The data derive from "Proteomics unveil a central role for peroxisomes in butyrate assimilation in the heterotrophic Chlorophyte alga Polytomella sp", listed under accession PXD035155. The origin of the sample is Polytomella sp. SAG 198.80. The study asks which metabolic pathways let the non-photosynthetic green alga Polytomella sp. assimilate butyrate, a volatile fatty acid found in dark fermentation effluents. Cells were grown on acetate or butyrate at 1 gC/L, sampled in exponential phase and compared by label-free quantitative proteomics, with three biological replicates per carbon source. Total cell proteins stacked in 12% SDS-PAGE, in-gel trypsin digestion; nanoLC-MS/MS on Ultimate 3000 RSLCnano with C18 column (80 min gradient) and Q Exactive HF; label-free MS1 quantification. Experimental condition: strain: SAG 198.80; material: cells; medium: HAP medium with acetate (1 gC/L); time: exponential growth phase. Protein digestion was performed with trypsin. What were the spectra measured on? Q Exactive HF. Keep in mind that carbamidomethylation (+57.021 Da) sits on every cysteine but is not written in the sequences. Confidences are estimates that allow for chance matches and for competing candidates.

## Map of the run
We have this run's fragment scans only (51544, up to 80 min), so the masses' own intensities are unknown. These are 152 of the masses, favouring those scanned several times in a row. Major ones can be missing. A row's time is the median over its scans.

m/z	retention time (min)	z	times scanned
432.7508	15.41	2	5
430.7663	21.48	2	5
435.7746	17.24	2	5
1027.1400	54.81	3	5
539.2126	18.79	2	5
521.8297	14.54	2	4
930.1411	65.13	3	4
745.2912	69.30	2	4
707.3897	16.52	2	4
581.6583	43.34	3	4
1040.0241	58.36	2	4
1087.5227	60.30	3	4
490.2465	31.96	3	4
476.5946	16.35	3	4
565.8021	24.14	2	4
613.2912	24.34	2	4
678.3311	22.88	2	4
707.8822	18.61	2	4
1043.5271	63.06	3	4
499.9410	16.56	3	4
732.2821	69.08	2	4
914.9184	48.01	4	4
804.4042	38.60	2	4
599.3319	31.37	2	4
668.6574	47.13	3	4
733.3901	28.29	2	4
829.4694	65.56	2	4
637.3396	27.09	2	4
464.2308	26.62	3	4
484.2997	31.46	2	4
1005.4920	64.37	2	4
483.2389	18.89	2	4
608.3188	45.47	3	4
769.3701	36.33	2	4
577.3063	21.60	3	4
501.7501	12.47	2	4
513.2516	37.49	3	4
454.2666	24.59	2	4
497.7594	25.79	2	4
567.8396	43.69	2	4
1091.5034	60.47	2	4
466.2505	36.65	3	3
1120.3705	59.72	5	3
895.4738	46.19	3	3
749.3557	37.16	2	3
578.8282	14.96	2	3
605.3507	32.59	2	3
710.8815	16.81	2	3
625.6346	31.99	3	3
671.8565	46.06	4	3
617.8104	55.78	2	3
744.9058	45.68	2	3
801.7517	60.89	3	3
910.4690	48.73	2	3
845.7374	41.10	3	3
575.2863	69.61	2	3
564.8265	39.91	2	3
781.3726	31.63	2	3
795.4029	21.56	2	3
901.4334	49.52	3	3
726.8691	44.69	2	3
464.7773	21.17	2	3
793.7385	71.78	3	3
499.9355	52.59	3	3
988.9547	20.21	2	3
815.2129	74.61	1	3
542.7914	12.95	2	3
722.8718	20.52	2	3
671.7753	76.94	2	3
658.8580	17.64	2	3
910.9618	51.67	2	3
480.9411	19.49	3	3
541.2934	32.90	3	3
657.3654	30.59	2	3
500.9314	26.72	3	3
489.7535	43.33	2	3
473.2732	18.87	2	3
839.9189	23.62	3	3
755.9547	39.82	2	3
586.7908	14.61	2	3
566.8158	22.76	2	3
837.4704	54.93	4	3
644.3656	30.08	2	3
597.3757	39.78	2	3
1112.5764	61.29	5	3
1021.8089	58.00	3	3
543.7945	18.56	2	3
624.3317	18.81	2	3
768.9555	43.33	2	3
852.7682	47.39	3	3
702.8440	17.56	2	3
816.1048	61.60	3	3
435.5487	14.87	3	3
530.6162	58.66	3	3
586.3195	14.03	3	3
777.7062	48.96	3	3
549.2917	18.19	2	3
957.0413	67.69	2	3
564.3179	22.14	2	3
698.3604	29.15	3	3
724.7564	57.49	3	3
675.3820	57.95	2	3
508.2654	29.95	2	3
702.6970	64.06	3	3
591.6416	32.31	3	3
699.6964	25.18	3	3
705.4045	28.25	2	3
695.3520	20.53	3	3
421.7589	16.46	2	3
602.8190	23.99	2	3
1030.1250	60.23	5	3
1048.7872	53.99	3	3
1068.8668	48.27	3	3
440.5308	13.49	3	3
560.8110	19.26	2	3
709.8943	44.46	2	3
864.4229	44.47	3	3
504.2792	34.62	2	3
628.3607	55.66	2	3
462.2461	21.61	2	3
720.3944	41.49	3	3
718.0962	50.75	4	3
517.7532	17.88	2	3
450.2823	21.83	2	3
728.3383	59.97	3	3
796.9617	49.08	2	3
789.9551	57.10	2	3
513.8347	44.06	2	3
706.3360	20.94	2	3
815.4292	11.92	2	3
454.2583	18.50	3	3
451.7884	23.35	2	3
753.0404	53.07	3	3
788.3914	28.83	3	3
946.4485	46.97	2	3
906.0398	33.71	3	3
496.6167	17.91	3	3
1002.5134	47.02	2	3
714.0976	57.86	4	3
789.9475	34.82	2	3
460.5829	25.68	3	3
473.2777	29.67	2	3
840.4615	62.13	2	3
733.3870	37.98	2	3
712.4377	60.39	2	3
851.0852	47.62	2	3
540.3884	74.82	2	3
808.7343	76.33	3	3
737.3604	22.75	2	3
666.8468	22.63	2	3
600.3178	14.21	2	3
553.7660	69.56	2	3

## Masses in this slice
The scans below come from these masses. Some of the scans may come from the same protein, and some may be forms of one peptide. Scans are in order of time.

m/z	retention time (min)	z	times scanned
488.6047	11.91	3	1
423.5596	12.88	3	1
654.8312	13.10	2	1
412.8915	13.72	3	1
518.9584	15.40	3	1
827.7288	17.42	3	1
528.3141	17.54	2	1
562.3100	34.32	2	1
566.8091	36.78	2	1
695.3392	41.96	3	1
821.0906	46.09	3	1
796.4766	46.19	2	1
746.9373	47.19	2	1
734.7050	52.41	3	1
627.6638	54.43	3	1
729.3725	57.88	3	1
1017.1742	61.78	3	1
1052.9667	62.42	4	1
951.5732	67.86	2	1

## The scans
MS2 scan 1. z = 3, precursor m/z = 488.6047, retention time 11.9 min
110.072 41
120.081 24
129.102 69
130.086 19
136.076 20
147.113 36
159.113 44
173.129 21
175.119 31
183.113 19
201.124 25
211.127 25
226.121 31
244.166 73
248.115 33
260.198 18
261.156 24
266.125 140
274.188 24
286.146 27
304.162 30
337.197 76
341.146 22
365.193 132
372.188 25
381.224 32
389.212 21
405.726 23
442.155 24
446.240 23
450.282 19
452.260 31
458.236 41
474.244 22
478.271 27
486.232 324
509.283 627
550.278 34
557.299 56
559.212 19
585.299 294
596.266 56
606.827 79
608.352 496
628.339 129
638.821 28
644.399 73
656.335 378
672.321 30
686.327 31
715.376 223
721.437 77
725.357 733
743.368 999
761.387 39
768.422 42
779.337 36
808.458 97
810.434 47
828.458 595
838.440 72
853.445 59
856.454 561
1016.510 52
Fragment matches: 110.072 [H immonium], 129.102 [y1-H2O], 130.086 [y1-NH3], 147.113 [y1], 173.129 [SL-CO internal], 183.113 [SL-H2O internal], 201.124 [SL internal], 244.166 [y2], 266.125 [GAH internal], 365.193 [VGAH internal], 372.188 [b7^2], 381.224 [y3], 452.260 [y4], 458.236 [a4], 486.232 [b4], 509.283 [y5], 585.299 [b5], 608.352 [y6], 628.339 [a6], 656.335 [b6], 715.376 [a7], 721.437 [y7], 725.357 [b7-H2O], 743.368 [b7], 828.458 [a8], 838.440 [b8-H2O], 856.454 [b8]
Best candidate: AREEVASLVGAHPK
How sure: secure
Protein: cysteine desulfurase (PPAR00522_LOCUS11277, A0A6U0VN47, Polytomella parva)

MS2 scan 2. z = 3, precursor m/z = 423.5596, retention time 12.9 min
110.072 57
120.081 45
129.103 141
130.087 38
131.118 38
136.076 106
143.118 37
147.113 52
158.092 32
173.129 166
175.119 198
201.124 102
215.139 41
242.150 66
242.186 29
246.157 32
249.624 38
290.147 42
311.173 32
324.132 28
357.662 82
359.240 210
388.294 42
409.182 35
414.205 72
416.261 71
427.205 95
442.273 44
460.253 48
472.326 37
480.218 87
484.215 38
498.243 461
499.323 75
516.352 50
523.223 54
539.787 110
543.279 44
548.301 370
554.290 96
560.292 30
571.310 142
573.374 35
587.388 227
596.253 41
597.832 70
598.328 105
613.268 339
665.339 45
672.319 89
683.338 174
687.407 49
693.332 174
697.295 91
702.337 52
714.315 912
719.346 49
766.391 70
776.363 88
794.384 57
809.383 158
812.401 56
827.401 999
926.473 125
Fragment matches: 110.072 [H immonium], 158.092 [y1-NH3], 173.129 [TV-CO internal], 175.119 [y1], 201.124 [TV internal], 215.139 [LT internal], 242.150 [b2], 249.624 [y4^2], 290.147 [y2], 324.132 [DAH internal], 357.662 [y6^2], 414.205 [y7^2], 427.205 [y3], 498.243 [y4], 613.268 [y5], 697.295 [y6-NH3], 714.315 [y6], 827.401 [y7], 926.473 [y8]
Best candidate: LQTVLTDAHDR
How sure: secure
Protein: WDR36/Utp21 N-terminal domain-containing protein (PPAR00522_LOCUS16480, A0A7S0VDE9, Polytomella parva)

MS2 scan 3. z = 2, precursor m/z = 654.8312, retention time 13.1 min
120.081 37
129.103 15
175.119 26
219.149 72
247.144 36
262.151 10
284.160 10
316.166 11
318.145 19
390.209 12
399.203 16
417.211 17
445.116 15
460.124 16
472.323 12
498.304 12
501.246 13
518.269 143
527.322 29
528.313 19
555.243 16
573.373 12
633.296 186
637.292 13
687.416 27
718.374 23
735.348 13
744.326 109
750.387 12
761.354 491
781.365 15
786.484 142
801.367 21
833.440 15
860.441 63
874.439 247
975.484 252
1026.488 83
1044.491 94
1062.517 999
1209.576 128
Fragment matches: 120.081 [F immonium], 175.119 [y1], 219.149 [a2], 247.144 [b2], 262.151 [y2], 316.166 [b3-H2O], 390.209 [y3], 417.211 [b4-H2O], 501.246 [y4-NH3], 518.269 [y4], 633.296 [y5], 744.326 [y6-NH3], 761.354 [y6], 874.439 [y7], 975.484 [y8], 1062.517 [y9], 1209.576 [y10]
Best candidate: VFSTIQDQQSR
How sure: secure
Protein: WDR36/Utp21 N-terminal domain-containing protein (PPAR00522_LOCUS16480, A0A7S0VDE9, Polytomella parva)

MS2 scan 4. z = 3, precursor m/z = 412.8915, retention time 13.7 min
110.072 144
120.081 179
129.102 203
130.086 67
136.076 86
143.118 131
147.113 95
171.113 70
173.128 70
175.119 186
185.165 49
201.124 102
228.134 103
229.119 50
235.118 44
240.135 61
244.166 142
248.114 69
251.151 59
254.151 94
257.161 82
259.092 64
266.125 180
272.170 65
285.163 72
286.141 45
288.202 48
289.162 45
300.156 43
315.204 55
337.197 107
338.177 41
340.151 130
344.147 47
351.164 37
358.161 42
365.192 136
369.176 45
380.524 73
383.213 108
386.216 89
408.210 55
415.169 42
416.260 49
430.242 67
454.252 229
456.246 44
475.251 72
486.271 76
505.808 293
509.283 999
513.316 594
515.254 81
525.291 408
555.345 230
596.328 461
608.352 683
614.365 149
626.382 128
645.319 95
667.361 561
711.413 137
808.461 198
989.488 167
Relative to scan 1, this peptide measures about 227.14 Da lighter. Recurring here: scan 1's y1, y2, y5 and y6. Moved by the same mass: scan 1's b4 to 259.092 (b2 here), b5 to 358.161 (b3 here).
Fragment matches: 110.072 [H immonium], 129.102 [y1-H2O], 130.086 [y1-NH3], 147.113 [y1], 228.134 [VGA internal], 244.166 [y2], 259.092 [b2], 266.125 [GAH internal], 300.156 [EVA internal], 340.151 [b3-H2O], 358.161 [b3], 365.192 [VGAH internal], 509.283 [y5], 608.352 [y6], 808.461 [y8]
Best candidate: EEVASLVGAHPK
How sure: secure
Protein: cysteine desulfurase (PPAR00522_LOCUS11277, A0A6U0VN47, Polytomella parva)
Likely co-fragmented peptide: EDLDVAAAAAHR/3 at m/z 413.54, with 175.119 [y1], 383.213 [y3], 454.252 [y4], 525.291 [y5], 596.328 [y6], 667.361 [y7]

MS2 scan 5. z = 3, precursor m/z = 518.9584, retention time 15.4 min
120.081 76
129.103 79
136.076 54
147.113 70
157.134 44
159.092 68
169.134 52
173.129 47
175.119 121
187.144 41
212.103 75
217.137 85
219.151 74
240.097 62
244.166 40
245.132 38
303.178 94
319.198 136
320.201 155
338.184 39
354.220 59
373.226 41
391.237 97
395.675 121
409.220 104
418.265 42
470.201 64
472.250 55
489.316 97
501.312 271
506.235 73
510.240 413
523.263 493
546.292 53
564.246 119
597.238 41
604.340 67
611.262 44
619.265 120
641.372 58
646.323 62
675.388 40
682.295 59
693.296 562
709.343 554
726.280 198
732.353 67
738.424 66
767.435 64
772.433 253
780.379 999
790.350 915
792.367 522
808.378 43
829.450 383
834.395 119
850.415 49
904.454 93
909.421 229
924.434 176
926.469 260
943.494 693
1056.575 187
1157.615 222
Fragment matches: 157.134 [a2], 175.119 [y1], 373.226 [y3-NH3], 472.250 [y9^2], 489.316 [y4], 604.340 [y5], 675.388 [y6], 772.433 [y7], 829.450 [y8], 926.469 [y9-NH3], 943.494 [y9], 1056.575 [y10], 1157.615 [y11]
Best candidate: LANVTINGPADVSKR
How sure: secure
Protein: cysteine desulfurase (PPAR00522_LOCUS11277, A0A6U0VN47, Polytomella parva)

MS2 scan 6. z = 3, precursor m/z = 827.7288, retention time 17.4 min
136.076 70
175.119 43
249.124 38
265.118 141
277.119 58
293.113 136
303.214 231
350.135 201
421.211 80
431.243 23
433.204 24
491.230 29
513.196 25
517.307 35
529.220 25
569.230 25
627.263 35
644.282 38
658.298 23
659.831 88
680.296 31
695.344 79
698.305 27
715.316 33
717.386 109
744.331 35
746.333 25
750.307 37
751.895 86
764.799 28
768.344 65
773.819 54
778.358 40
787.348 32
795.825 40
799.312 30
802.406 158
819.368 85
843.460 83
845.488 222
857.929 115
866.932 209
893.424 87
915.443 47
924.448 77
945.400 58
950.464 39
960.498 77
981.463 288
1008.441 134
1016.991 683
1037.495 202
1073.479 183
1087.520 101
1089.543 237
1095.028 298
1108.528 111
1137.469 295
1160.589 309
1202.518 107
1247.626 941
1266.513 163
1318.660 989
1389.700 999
Fragment matches: 136.076 [Y immonium], 175.119 [y1], 265.118 [a2], 293.113 [b2], 303.214 [y2], 350.135 [b3], 517.307 [y4], 659.831 [y12^2], 695.344 [y13^2], 717.386 [y6], 751.895 [y14^2], 802.406 [y15^2], 845.488 [y7], 857.929 [y16-H2O^2], 866.932 [y16^2], 915.443 [y17-H2O^2], 924.448 [y17^2], 960.498 [y8], 981.463 [y18^2], 1016.991 [y19^2], 1089.543 [y9], 1095.028 [y21^2], 1160.589 [y10], 1247.626 [y11], 1318.660 [y12], 1389.700 [y13]
Best candidate: YEGVANDETLAASAEDKAEVDKR
How sure: secure
Protein: RRM domain-containing protein (PPAR00522_LOCUS6589, A0A7S0YDF2, Polytomella parva)

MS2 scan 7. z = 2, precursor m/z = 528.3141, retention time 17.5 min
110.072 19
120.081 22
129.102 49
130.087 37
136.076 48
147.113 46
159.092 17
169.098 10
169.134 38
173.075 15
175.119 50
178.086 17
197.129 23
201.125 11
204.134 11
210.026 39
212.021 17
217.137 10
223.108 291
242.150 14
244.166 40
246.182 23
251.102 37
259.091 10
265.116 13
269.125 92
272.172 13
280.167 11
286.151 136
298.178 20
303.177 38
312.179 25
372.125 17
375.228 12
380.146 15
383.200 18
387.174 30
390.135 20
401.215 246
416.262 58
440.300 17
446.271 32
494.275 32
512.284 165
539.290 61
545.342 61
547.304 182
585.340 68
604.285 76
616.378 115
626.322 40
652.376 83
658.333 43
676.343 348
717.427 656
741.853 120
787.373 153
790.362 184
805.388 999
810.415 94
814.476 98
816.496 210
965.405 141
Fragment matches: 175.119 [y1], 242.150 [AVA internal], 280.167 [PVT-H2O internal], 298.178 [PVT internal], 446.271 [y4], 545.342 [y5], 616.378 [y6], 717.427 [y7], 816.496 [y8]
Best candidate: AAPVTAVALSR
How sure: secure
Protein: WDR36/Utp21 N-terminal domain-containing protein (PPAR00522_LOCUS16480, A0A7S0VDE9, Polytomella parva)

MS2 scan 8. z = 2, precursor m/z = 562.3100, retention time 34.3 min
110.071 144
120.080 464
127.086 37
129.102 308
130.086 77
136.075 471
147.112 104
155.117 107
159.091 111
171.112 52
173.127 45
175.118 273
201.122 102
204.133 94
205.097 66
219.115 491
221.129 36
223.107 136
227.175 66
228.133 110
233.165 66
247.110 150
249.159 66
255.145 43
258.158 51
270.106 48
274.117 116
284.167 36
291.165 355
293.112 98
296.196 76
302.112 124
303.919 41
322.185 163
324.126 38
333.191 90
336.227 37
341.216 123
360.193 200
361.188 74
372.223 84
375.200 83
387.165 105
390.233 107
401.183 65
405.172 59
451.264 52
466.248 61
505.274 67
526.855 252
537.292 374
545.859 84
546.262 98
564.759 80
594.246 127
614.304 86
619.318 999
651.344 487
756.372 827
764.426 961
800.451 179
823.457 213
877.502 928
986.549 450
Fragment matches: 120.080 [F immonium], 129.102 [y1-H2O], 130.086 [y1-NH3], 147.112 [y1], 204.133 [y2], 219.115 [a2], 247.110 [b2], 291.165 [y3], 296.196 [b3-CH4SO], 341.216 [LLN internal], 360.193 [b3], 361.188 [NFV internal], 372.223 [y4-H2O], 375.200 [LNF internal], 390.233 [y4], 651.344 [y6], 764.426 [y7], 877.502 [y8]
Best candidate: M(ox)VLLNFVSGK
How sure: secure
Protein: WDR36/Utp21 N-terminal domain-containing protein (PPAR00522_LOCUS16480, A0A7S0VDE9, Polytomella parva)

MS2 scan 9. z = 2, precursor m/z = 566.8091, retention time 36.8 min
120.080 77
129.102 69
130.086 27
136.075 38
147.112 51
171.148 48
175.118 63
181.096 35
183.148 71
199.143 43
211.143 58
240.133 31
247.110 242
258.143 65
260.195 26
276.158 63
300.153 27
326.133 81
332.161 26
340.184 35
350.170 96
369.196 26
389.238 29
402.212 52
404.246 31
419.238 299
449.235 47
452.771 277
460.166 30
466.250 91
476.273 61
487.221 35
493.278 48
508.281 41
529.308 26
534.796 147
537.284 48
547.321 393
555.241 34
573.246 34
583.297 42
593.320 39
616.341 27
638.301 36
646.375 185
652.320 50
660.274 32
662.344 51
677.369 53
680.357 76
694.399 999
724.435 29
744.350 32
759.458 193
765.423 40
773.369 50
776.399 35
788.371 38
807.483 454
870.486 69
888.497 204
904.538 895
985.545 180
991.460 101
Fragment matches: 120.080 [F immonium], 175.118 [y1], 183.148 [PL-CO internal], 211.143 [PL internal], 326.133 [b3], 340.184 [EPL internal], 402.212 [y3-NH3], 404.246 [y6^2], 419.238 [y3], 452.771 [y7^2], 677.369 [y5-NH3], 694.399 [y5], 807.483 [y6], 904.538 [y7]
Best candidate: (ac)-GEPLFKPFR
How sure: secure
Protein: WDR36/Utp21 N-terminal domain-containing protein (PPAR00522_LOCUS16480, A0A7S0VDE9, Polytomella parva)

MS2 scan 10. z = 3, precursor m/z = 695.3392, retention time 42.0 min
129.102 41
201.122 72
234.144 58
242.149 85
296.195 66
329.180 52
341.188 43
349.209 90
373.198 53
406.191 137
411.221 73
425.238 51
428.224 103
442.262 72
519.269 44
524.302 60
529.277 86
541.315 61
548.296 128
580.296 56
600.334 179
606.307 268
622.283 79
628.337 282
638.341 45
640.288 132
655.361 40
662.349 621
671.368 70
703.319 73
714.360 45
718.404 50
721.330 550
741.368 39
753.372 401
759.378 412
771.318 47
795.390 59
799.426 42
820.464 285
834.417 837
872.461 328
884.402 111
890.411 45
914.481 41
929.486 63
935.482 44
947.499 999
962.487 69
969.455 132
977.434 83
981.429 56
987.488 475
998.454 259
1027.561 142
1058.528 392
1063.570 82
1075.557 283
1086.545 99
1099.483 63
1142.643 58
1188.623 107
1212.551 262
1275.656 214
Fragment matches: 129.102 [y1-H2O], 341.188 [y3], 411.221 [PVDV internal], 425.238 [b4], 428.224 [y4], 524.302 [b5], 541.315 [y5], 628.337 [y6], 638.341 [b6], 640.288 [PVDVND internal], 741.368 [y7-H2O], 753.372 [b7], 759.378 [y7], 872.461 [y8], 884.402 [b8], 969.455 [b18^2], 981.429 [b9-NH3], 987.488 [y9], 998.454 [b9], 1086.545 [y10], 1212.551 [b11]
Best candidate: IPVDVNDMNVDLMSISGHK
How sure: secure
Protein: cysteine desulfurase (PPAR00522_LOCUS11277, A0A6U0VN47, Polytomella parva)

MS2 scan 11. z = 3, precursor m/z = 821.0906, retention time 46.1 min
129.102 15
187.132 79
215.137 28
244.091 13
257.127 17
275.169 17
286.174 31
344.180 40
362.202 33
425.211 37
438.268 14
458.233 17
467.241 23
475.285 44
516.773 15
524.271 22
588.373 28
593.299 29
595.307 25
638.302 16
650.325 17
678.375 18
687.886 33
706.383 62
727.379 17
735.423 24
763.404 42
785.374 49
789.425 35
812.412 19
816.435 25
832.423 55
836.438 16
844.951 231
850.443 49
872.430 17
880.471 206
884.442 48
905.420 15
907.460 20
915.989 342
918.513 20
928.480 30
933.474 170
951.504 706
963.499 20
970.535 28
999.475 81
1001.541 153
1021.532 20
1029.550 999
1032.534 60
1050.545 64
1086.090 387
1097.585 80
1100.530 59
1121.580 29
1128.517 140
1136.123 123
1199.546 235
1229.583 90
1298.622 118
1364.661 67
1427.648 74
Fragment matches: 129.102 [y1-H2O], 595.307 [y12^2], 727.379 [y8-H2O], 832.423 [y9], 836.438 [y17-H2O^2]
Best candidate: AVTTLHFFAGQPLLMSAGADNAVK selected as M+2
How sure: outside chance
Not ruled out: AVTTLHFFAGQ(deam)PLLMSAGADNAVK selected as M+1 (outside chance)
Protein: WDR36/Utp21 N-terminal domain-containing protein (PPAR00522_LOCUS16480, A0A7S0VDE9, Polytomella parva), if the peptide is right

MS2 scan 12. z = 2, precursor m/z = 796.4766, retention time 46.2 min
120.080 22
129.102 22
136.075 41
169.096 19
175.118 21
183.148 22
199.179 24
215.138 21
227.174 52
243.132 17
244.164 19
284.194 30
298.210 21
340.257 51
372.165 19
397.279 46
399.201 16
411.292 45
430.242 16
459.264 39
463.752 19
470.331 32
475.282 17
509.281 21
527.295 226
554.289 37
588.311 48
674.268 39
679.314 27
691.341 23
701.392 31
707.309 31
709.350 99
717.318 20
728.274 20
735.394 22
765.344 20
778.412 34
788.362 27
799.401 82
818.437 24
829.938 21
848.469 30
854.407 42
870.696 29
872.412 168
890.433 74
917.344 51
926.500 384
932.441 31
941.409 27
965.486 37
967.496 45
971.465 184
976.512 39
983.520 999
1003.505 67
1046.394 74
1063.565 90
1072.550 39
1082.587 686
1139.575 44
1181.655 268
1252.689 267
Fragment matches: 175.118 [y1], 199.179 [a2], 215.138 [LE-CO internal], 227.174 [b2], 243.132 [LE internal], 284.194 [LAV internal], 298.210 [LLA internal], 340.257 [b3], 397.279 [LLAV internal], 411.292 [b4], 459.264 [y4], 463.752 [y8^2], 588.311 [y5], 701.392 [y6], 926.500 [y8], 983.520 [y9], 1082.587 [y10], 1181.655 [y11], 1252.689 [y12]
Best candidate: LLLAVVGPQLEGNIR
How sure: secure
Protein: WDR36/Utp21 N-terminal domain-containing protein (PPAR00522_LOCUS16480, A0A7S0VDE9, Polytomella parva)

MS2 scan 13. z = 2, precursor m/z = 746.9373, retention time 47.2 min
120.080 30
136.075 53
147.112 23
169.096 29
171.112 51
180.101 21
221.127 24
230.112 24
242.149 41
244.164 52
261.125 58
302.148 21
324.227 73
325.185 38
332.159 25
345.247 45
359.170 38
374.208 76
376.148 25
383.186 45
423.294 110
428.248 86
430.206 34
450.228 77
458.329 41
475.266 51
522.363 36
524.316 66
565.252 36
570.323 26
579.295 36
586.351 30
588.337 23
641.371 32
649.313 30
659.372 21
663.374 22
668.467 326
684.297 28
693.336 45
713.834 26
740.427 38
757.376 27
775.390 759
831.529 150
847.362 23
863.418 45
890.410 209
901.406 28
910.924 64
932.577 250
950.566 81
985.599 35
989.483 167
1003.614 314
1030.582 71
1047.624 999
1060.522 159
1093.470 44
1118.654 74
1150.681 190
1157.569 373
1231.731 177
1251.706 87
Fragment matches: 261.125 [b2], 325.185 [LNP internal], 332.159 [M(ox)LA internal], 374.208 [b3], 524.316 [y9^2], 663.374 [PPQILN internal], 950.566 [y8], 1030.582 [y9-NH3], 1047.624 [y9], 1118.654 [y10], 1231.731 [y11]
Best candidate: LM(ox)LAPPQILNPLR selected as M+1
How sure: uncertain
Protein: GED domain-containing protein (PPAR00522_LOCUS9764, A0A7S0UVU4, Polytomella parva), if the peptide is right

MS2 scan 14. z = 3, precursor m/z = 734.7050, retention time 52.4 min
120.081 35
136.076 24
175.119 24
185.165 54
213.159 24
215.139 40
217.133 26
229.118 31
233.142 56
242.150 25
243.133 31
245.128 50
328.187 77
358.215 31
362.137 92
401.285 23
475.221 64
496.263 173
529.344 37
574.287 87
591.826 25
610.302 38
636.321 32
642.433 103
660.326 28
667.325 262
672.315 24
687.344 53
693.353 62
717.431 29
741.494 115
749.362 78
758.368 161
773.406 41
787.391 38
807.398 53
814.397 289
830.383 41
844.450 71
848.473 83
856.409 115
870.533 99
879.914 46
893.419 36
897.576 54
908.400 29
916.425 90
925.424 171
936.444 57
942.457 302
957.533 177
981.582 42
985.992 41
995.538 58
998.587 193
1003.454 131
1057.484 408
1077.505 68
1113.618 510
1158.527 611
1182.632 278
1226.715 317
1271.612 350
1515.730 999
Fragment matches: 120.081 [F immonium], 175.119 [y1], 185.165 [a2], 213.159 [b2], 215.139 [LT internal], 229.118 [LD internal], 245.128 [y2-NH3], 328.187 [b3], 358.215 [LPF internal], 362.137 [DVM(ox) internal], 475.221 [LDVM(ox) internal], 496.263 [y4], 574.287 [b5], 610.302 [y5], 667.325 [y6], 749.362 [y13-H2O^2], 758.368 [y13^2], 814.397 [y7], 879.914 [y15-NH3^2], 925.424 [y8-NH3], 942.457 [y8], 1057.484 [y9], 1158.527 [y10], 1271.612 [y11], 1515.730 [y13]
Best candidate: VLDVM(ox)LPFLTDQFGNPHSR
How sure: secure
Protein: cysteine desulfurase (PPAR00522_LOCUS11277, A0A6U0VN47, Polytomella parva)

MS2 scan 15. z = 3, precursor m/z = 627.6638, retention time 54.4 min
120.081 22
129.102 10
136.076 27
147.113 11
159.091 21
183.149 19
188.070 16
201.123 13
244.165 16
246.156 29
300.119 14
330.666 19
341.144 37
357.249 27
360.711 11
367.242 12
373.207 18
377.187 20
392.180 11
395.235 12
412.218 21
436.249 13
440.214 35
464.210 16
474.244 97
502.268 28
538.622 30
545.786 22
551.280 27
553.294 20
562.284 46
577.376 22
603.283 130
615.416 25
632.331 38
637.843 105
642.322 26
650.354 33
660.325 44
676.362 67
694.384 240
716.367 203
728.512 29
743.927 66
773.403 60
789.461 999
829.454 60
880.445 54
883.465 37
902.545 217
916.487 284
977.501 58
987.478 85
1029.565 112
Fragment matches: 246.156 [y2], 300.119 [b3], 341.144 [PQD internal], 440.214 [PQDV internal], 551.280 [PLPQD internal], 553.294 [PQDVI internal], 603.283 [y5], 650.354 [PLPQDV internal], 716.367 [y6], 829.454 [y7], 916.487 [y8], 1029.565 [y9]
Best candidate: SDPLPQDVISIIQNDAR
How sure: probable
Protein: GED domain-containing protein (PPAR00522_LOCUS9764, A0A7S0UVU4, Polytomella parva)

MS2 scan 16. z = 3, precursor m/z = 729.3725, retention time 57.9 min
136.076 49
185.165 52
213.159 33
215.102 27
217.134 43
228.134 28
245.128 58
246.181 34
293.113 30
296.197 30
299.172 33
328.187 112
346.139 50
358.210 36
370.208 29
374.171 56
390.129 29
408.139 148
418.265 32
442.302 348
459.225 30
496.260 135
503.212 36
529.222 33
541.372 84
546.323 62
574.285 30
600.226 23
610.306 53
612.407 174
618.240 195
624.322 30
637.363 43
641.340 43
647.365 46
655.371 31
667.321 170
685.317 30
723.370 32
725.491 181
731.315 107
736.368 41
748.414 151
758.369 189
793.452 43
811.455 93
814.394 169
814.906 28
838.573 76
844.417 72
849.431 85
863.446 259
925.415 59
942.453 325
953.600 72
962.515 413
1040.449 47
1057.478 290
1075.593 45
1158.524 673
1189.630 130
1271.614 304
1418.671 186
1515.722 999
Against scan 14, the neutral mass is about 16.00 Da lighter. The peaks in common include scan 14's y6, y7, y8, y9, y10, y11, y13 and y13^2.
Fragment matches: 185.165 [a2], 213.159 [b2], 215.102 [DV internal], 245.128 [y2-NH3], 328.187 [b3], 358.210 [LPF internal], 459.225 [LDVM internal], 496.260 [y4], 574.285 [PFLTD internal], 610.306 [y5], 667.321 [y6], 723.370 [precursor-H2O^3], 758.369 [y13^2], 814.394 [y7], 814.906 [y14^2], 925.415 [y8-NH3], 942.453 [y8], 1040.449 [y9-NH3], 1057.478 [y9], 1158.524 [y10], 1271.614 [y11], 1418.671 [y12], 1515.722 [y13]
Best candidate: VLDVMLPFLTDQFGNPHSR
How sure: secure
Protein: cysteine desulfurase (PPAR00522_LOCUS11277, A0A6U0VN47, Polytomella parva)

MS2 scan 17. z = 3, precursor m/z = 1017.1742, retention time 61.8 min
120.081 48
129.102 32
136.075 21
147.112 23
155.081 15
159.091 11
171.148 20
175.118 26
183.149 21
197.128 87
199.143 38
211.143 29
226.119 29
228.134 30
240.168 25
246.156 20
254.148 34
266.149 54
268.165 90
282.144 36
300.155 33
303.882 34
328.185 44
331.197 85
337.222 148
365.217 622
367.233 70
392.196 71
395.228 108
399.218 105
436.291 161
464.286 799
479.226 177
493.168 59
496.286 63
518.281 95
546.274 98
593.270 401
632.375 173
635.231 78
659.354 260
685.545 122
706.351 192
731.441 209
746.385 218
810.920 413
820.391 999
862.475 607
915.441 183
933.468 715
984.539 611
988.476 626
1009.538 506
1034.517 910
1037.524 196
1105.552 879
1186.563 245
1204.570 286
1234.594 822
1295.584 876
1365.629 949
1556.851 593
Fragment matches: none made
Best candidate: no reliable match

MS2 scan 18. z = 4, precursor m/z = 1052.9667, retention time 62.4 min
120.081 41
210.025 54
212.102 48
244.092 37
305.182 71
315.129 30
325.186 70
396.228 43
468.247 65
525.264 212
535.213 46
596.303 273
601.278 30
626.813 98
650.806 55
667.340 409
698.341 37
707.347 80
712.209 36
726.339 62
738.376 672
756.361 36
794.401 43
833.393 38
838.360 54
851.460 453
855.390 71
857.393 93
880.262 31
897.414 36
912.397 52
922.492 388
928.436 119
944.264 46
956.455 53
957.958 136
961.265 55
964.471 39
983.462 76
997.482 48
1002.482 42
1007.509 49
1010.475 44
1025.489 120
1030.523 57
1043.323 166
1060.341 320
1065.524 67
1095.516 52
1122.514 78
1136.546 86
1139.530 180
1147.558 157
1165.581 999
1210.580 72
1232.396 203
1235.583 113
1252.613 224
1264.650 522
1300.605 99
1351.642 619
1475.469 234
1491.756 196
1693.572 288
Fragment matches: none made
Best candidate: no peptide assigned

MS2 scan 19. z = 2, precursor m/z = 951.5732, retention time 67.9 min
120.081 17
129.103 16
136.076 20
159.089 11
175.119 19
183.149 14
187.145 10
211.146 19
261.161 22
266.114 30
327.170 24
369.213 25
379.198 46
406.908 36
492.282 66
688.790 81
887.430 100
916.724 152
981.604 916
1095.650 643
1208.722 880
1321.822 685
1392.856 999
Fragment matches: 175.119 [y1], 183.149 [PL-CO internal], 211.146 [PL internal], 266.114 [b3-H2O], 379.198 [b4-H2O], 492.282 [b5-H2O], 981.604 [y9], 1095.650 [y10], 1208.722 [y11], 1321.822 [y12], 1392.856 [y13]
Best candidate: EGPLLALLNPLTLITAPR
How sure: probable
Protein: Uncharacterized protein (PPAR00522_LOCUS7565, A0A7S0UT16, Polytomella parva)

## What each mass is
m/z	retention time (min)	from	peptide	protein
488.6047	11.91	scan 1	AREEVASLVGAHPK	cysteine desulfurase (A0A6U0VN47)
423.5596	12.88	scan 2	LQTVLTDAHDR	WDR36/Utp21 N-terminal domain-containing protein (A0A7S0VDE9)
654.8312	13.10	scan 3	VFSTIQDQQSR	WDR36/Utp21 N-terminal domain-containing protein (A0A7S0VDE9)
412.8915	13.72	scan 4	EEVASLVGAHPK	cysteine desulfurase (A0A6U0VN47)
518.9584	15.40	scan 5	LANVTINGPADVSKR	cysteine desulfurase (A0A6U0VN47)
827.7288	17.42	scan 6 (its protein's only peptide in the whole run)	YEGVANDETLAASAEDKAEVDKR	RRM domain-containing protein (A0A7S0YDF2) (rests on one peptide)
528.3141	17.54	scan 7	AAPVTAVALSR	WDR36/Utp21 N-terminal domain-containing protein (A0A7S0VDE9)
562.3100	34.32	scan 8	M(ox)VLLNFVSGK	WDR36/Utp21 N-terminal domain-containing protein (A0A7S0VDE9)
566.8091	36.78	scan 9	(ac)-GEPLFKPFR	WDR36/Utp21 N-terminal domain-containing protein (A0A7S0VDE9)
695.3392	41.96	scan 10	IPVDVNDMNVDLMSISGHK	cysteine desulfurase (A0A6U0VN47)
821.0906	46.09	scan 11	AVTTLHFFAGQPLLMSAGADNAVK selected as M+2 (only a guess)	WDR36/Utp21 N-terminal domain-containing protein (A0A7S0VDE9), if the peptide is right
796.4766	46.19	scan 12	LLLAVVGPQLEGNIR	WDR36/Utp21 N-terminal domain-containing protein (A0A7S0VDE9)
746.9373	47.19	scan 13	LM(ox)LAPPQILNPLR selected as M+1 (only a guess)	GED domain-containing protein (A0A7S0UVU4), if the peptide is right
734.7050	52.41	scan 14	VLDVM(ox)LPFLTDQFGNPHSR	cysteine desulfurase (A0A6U0VN47)
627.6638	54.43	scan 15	SDPLPQDVISIIQNDAR	GED domain-containing protein (A0A7S0UVU4)
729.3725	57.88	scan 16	VLDVMLPFLTDQFGNPHSR	cysteine desulfurase (A0A6U0VN47)
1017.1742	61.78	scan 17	unlabelled	-
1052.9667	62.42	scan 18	unlabelled	-
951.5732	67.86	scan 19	EGPLLALLNPLTLITAPR	Uncharacterized protein (A0A7S0UT16)

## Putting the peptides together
- Scans 1, 4, 5, 10, 14 and 16: 5 peptides of cysteine desulfurase (PPAR00522_LOCUS11277, A0A6U0VN47, Polytomella parva). These scans cover residues 72-90, 105-118, 241-259 and 338-352 of its 460 residues.
- Scans 2, 3, 7, 8, 9 and 12: 6 peptides of WDR36/Utp21 N-terminal domain-containing protein (PPAR00522_LOCUS16480, A0A7S0VDE9, Polytomella parva). These scans cover residues 2-10, 48-62, 175-184, 289-299, 371-381 and 460-470 of its 552 residues. Scan 11 may belong here too.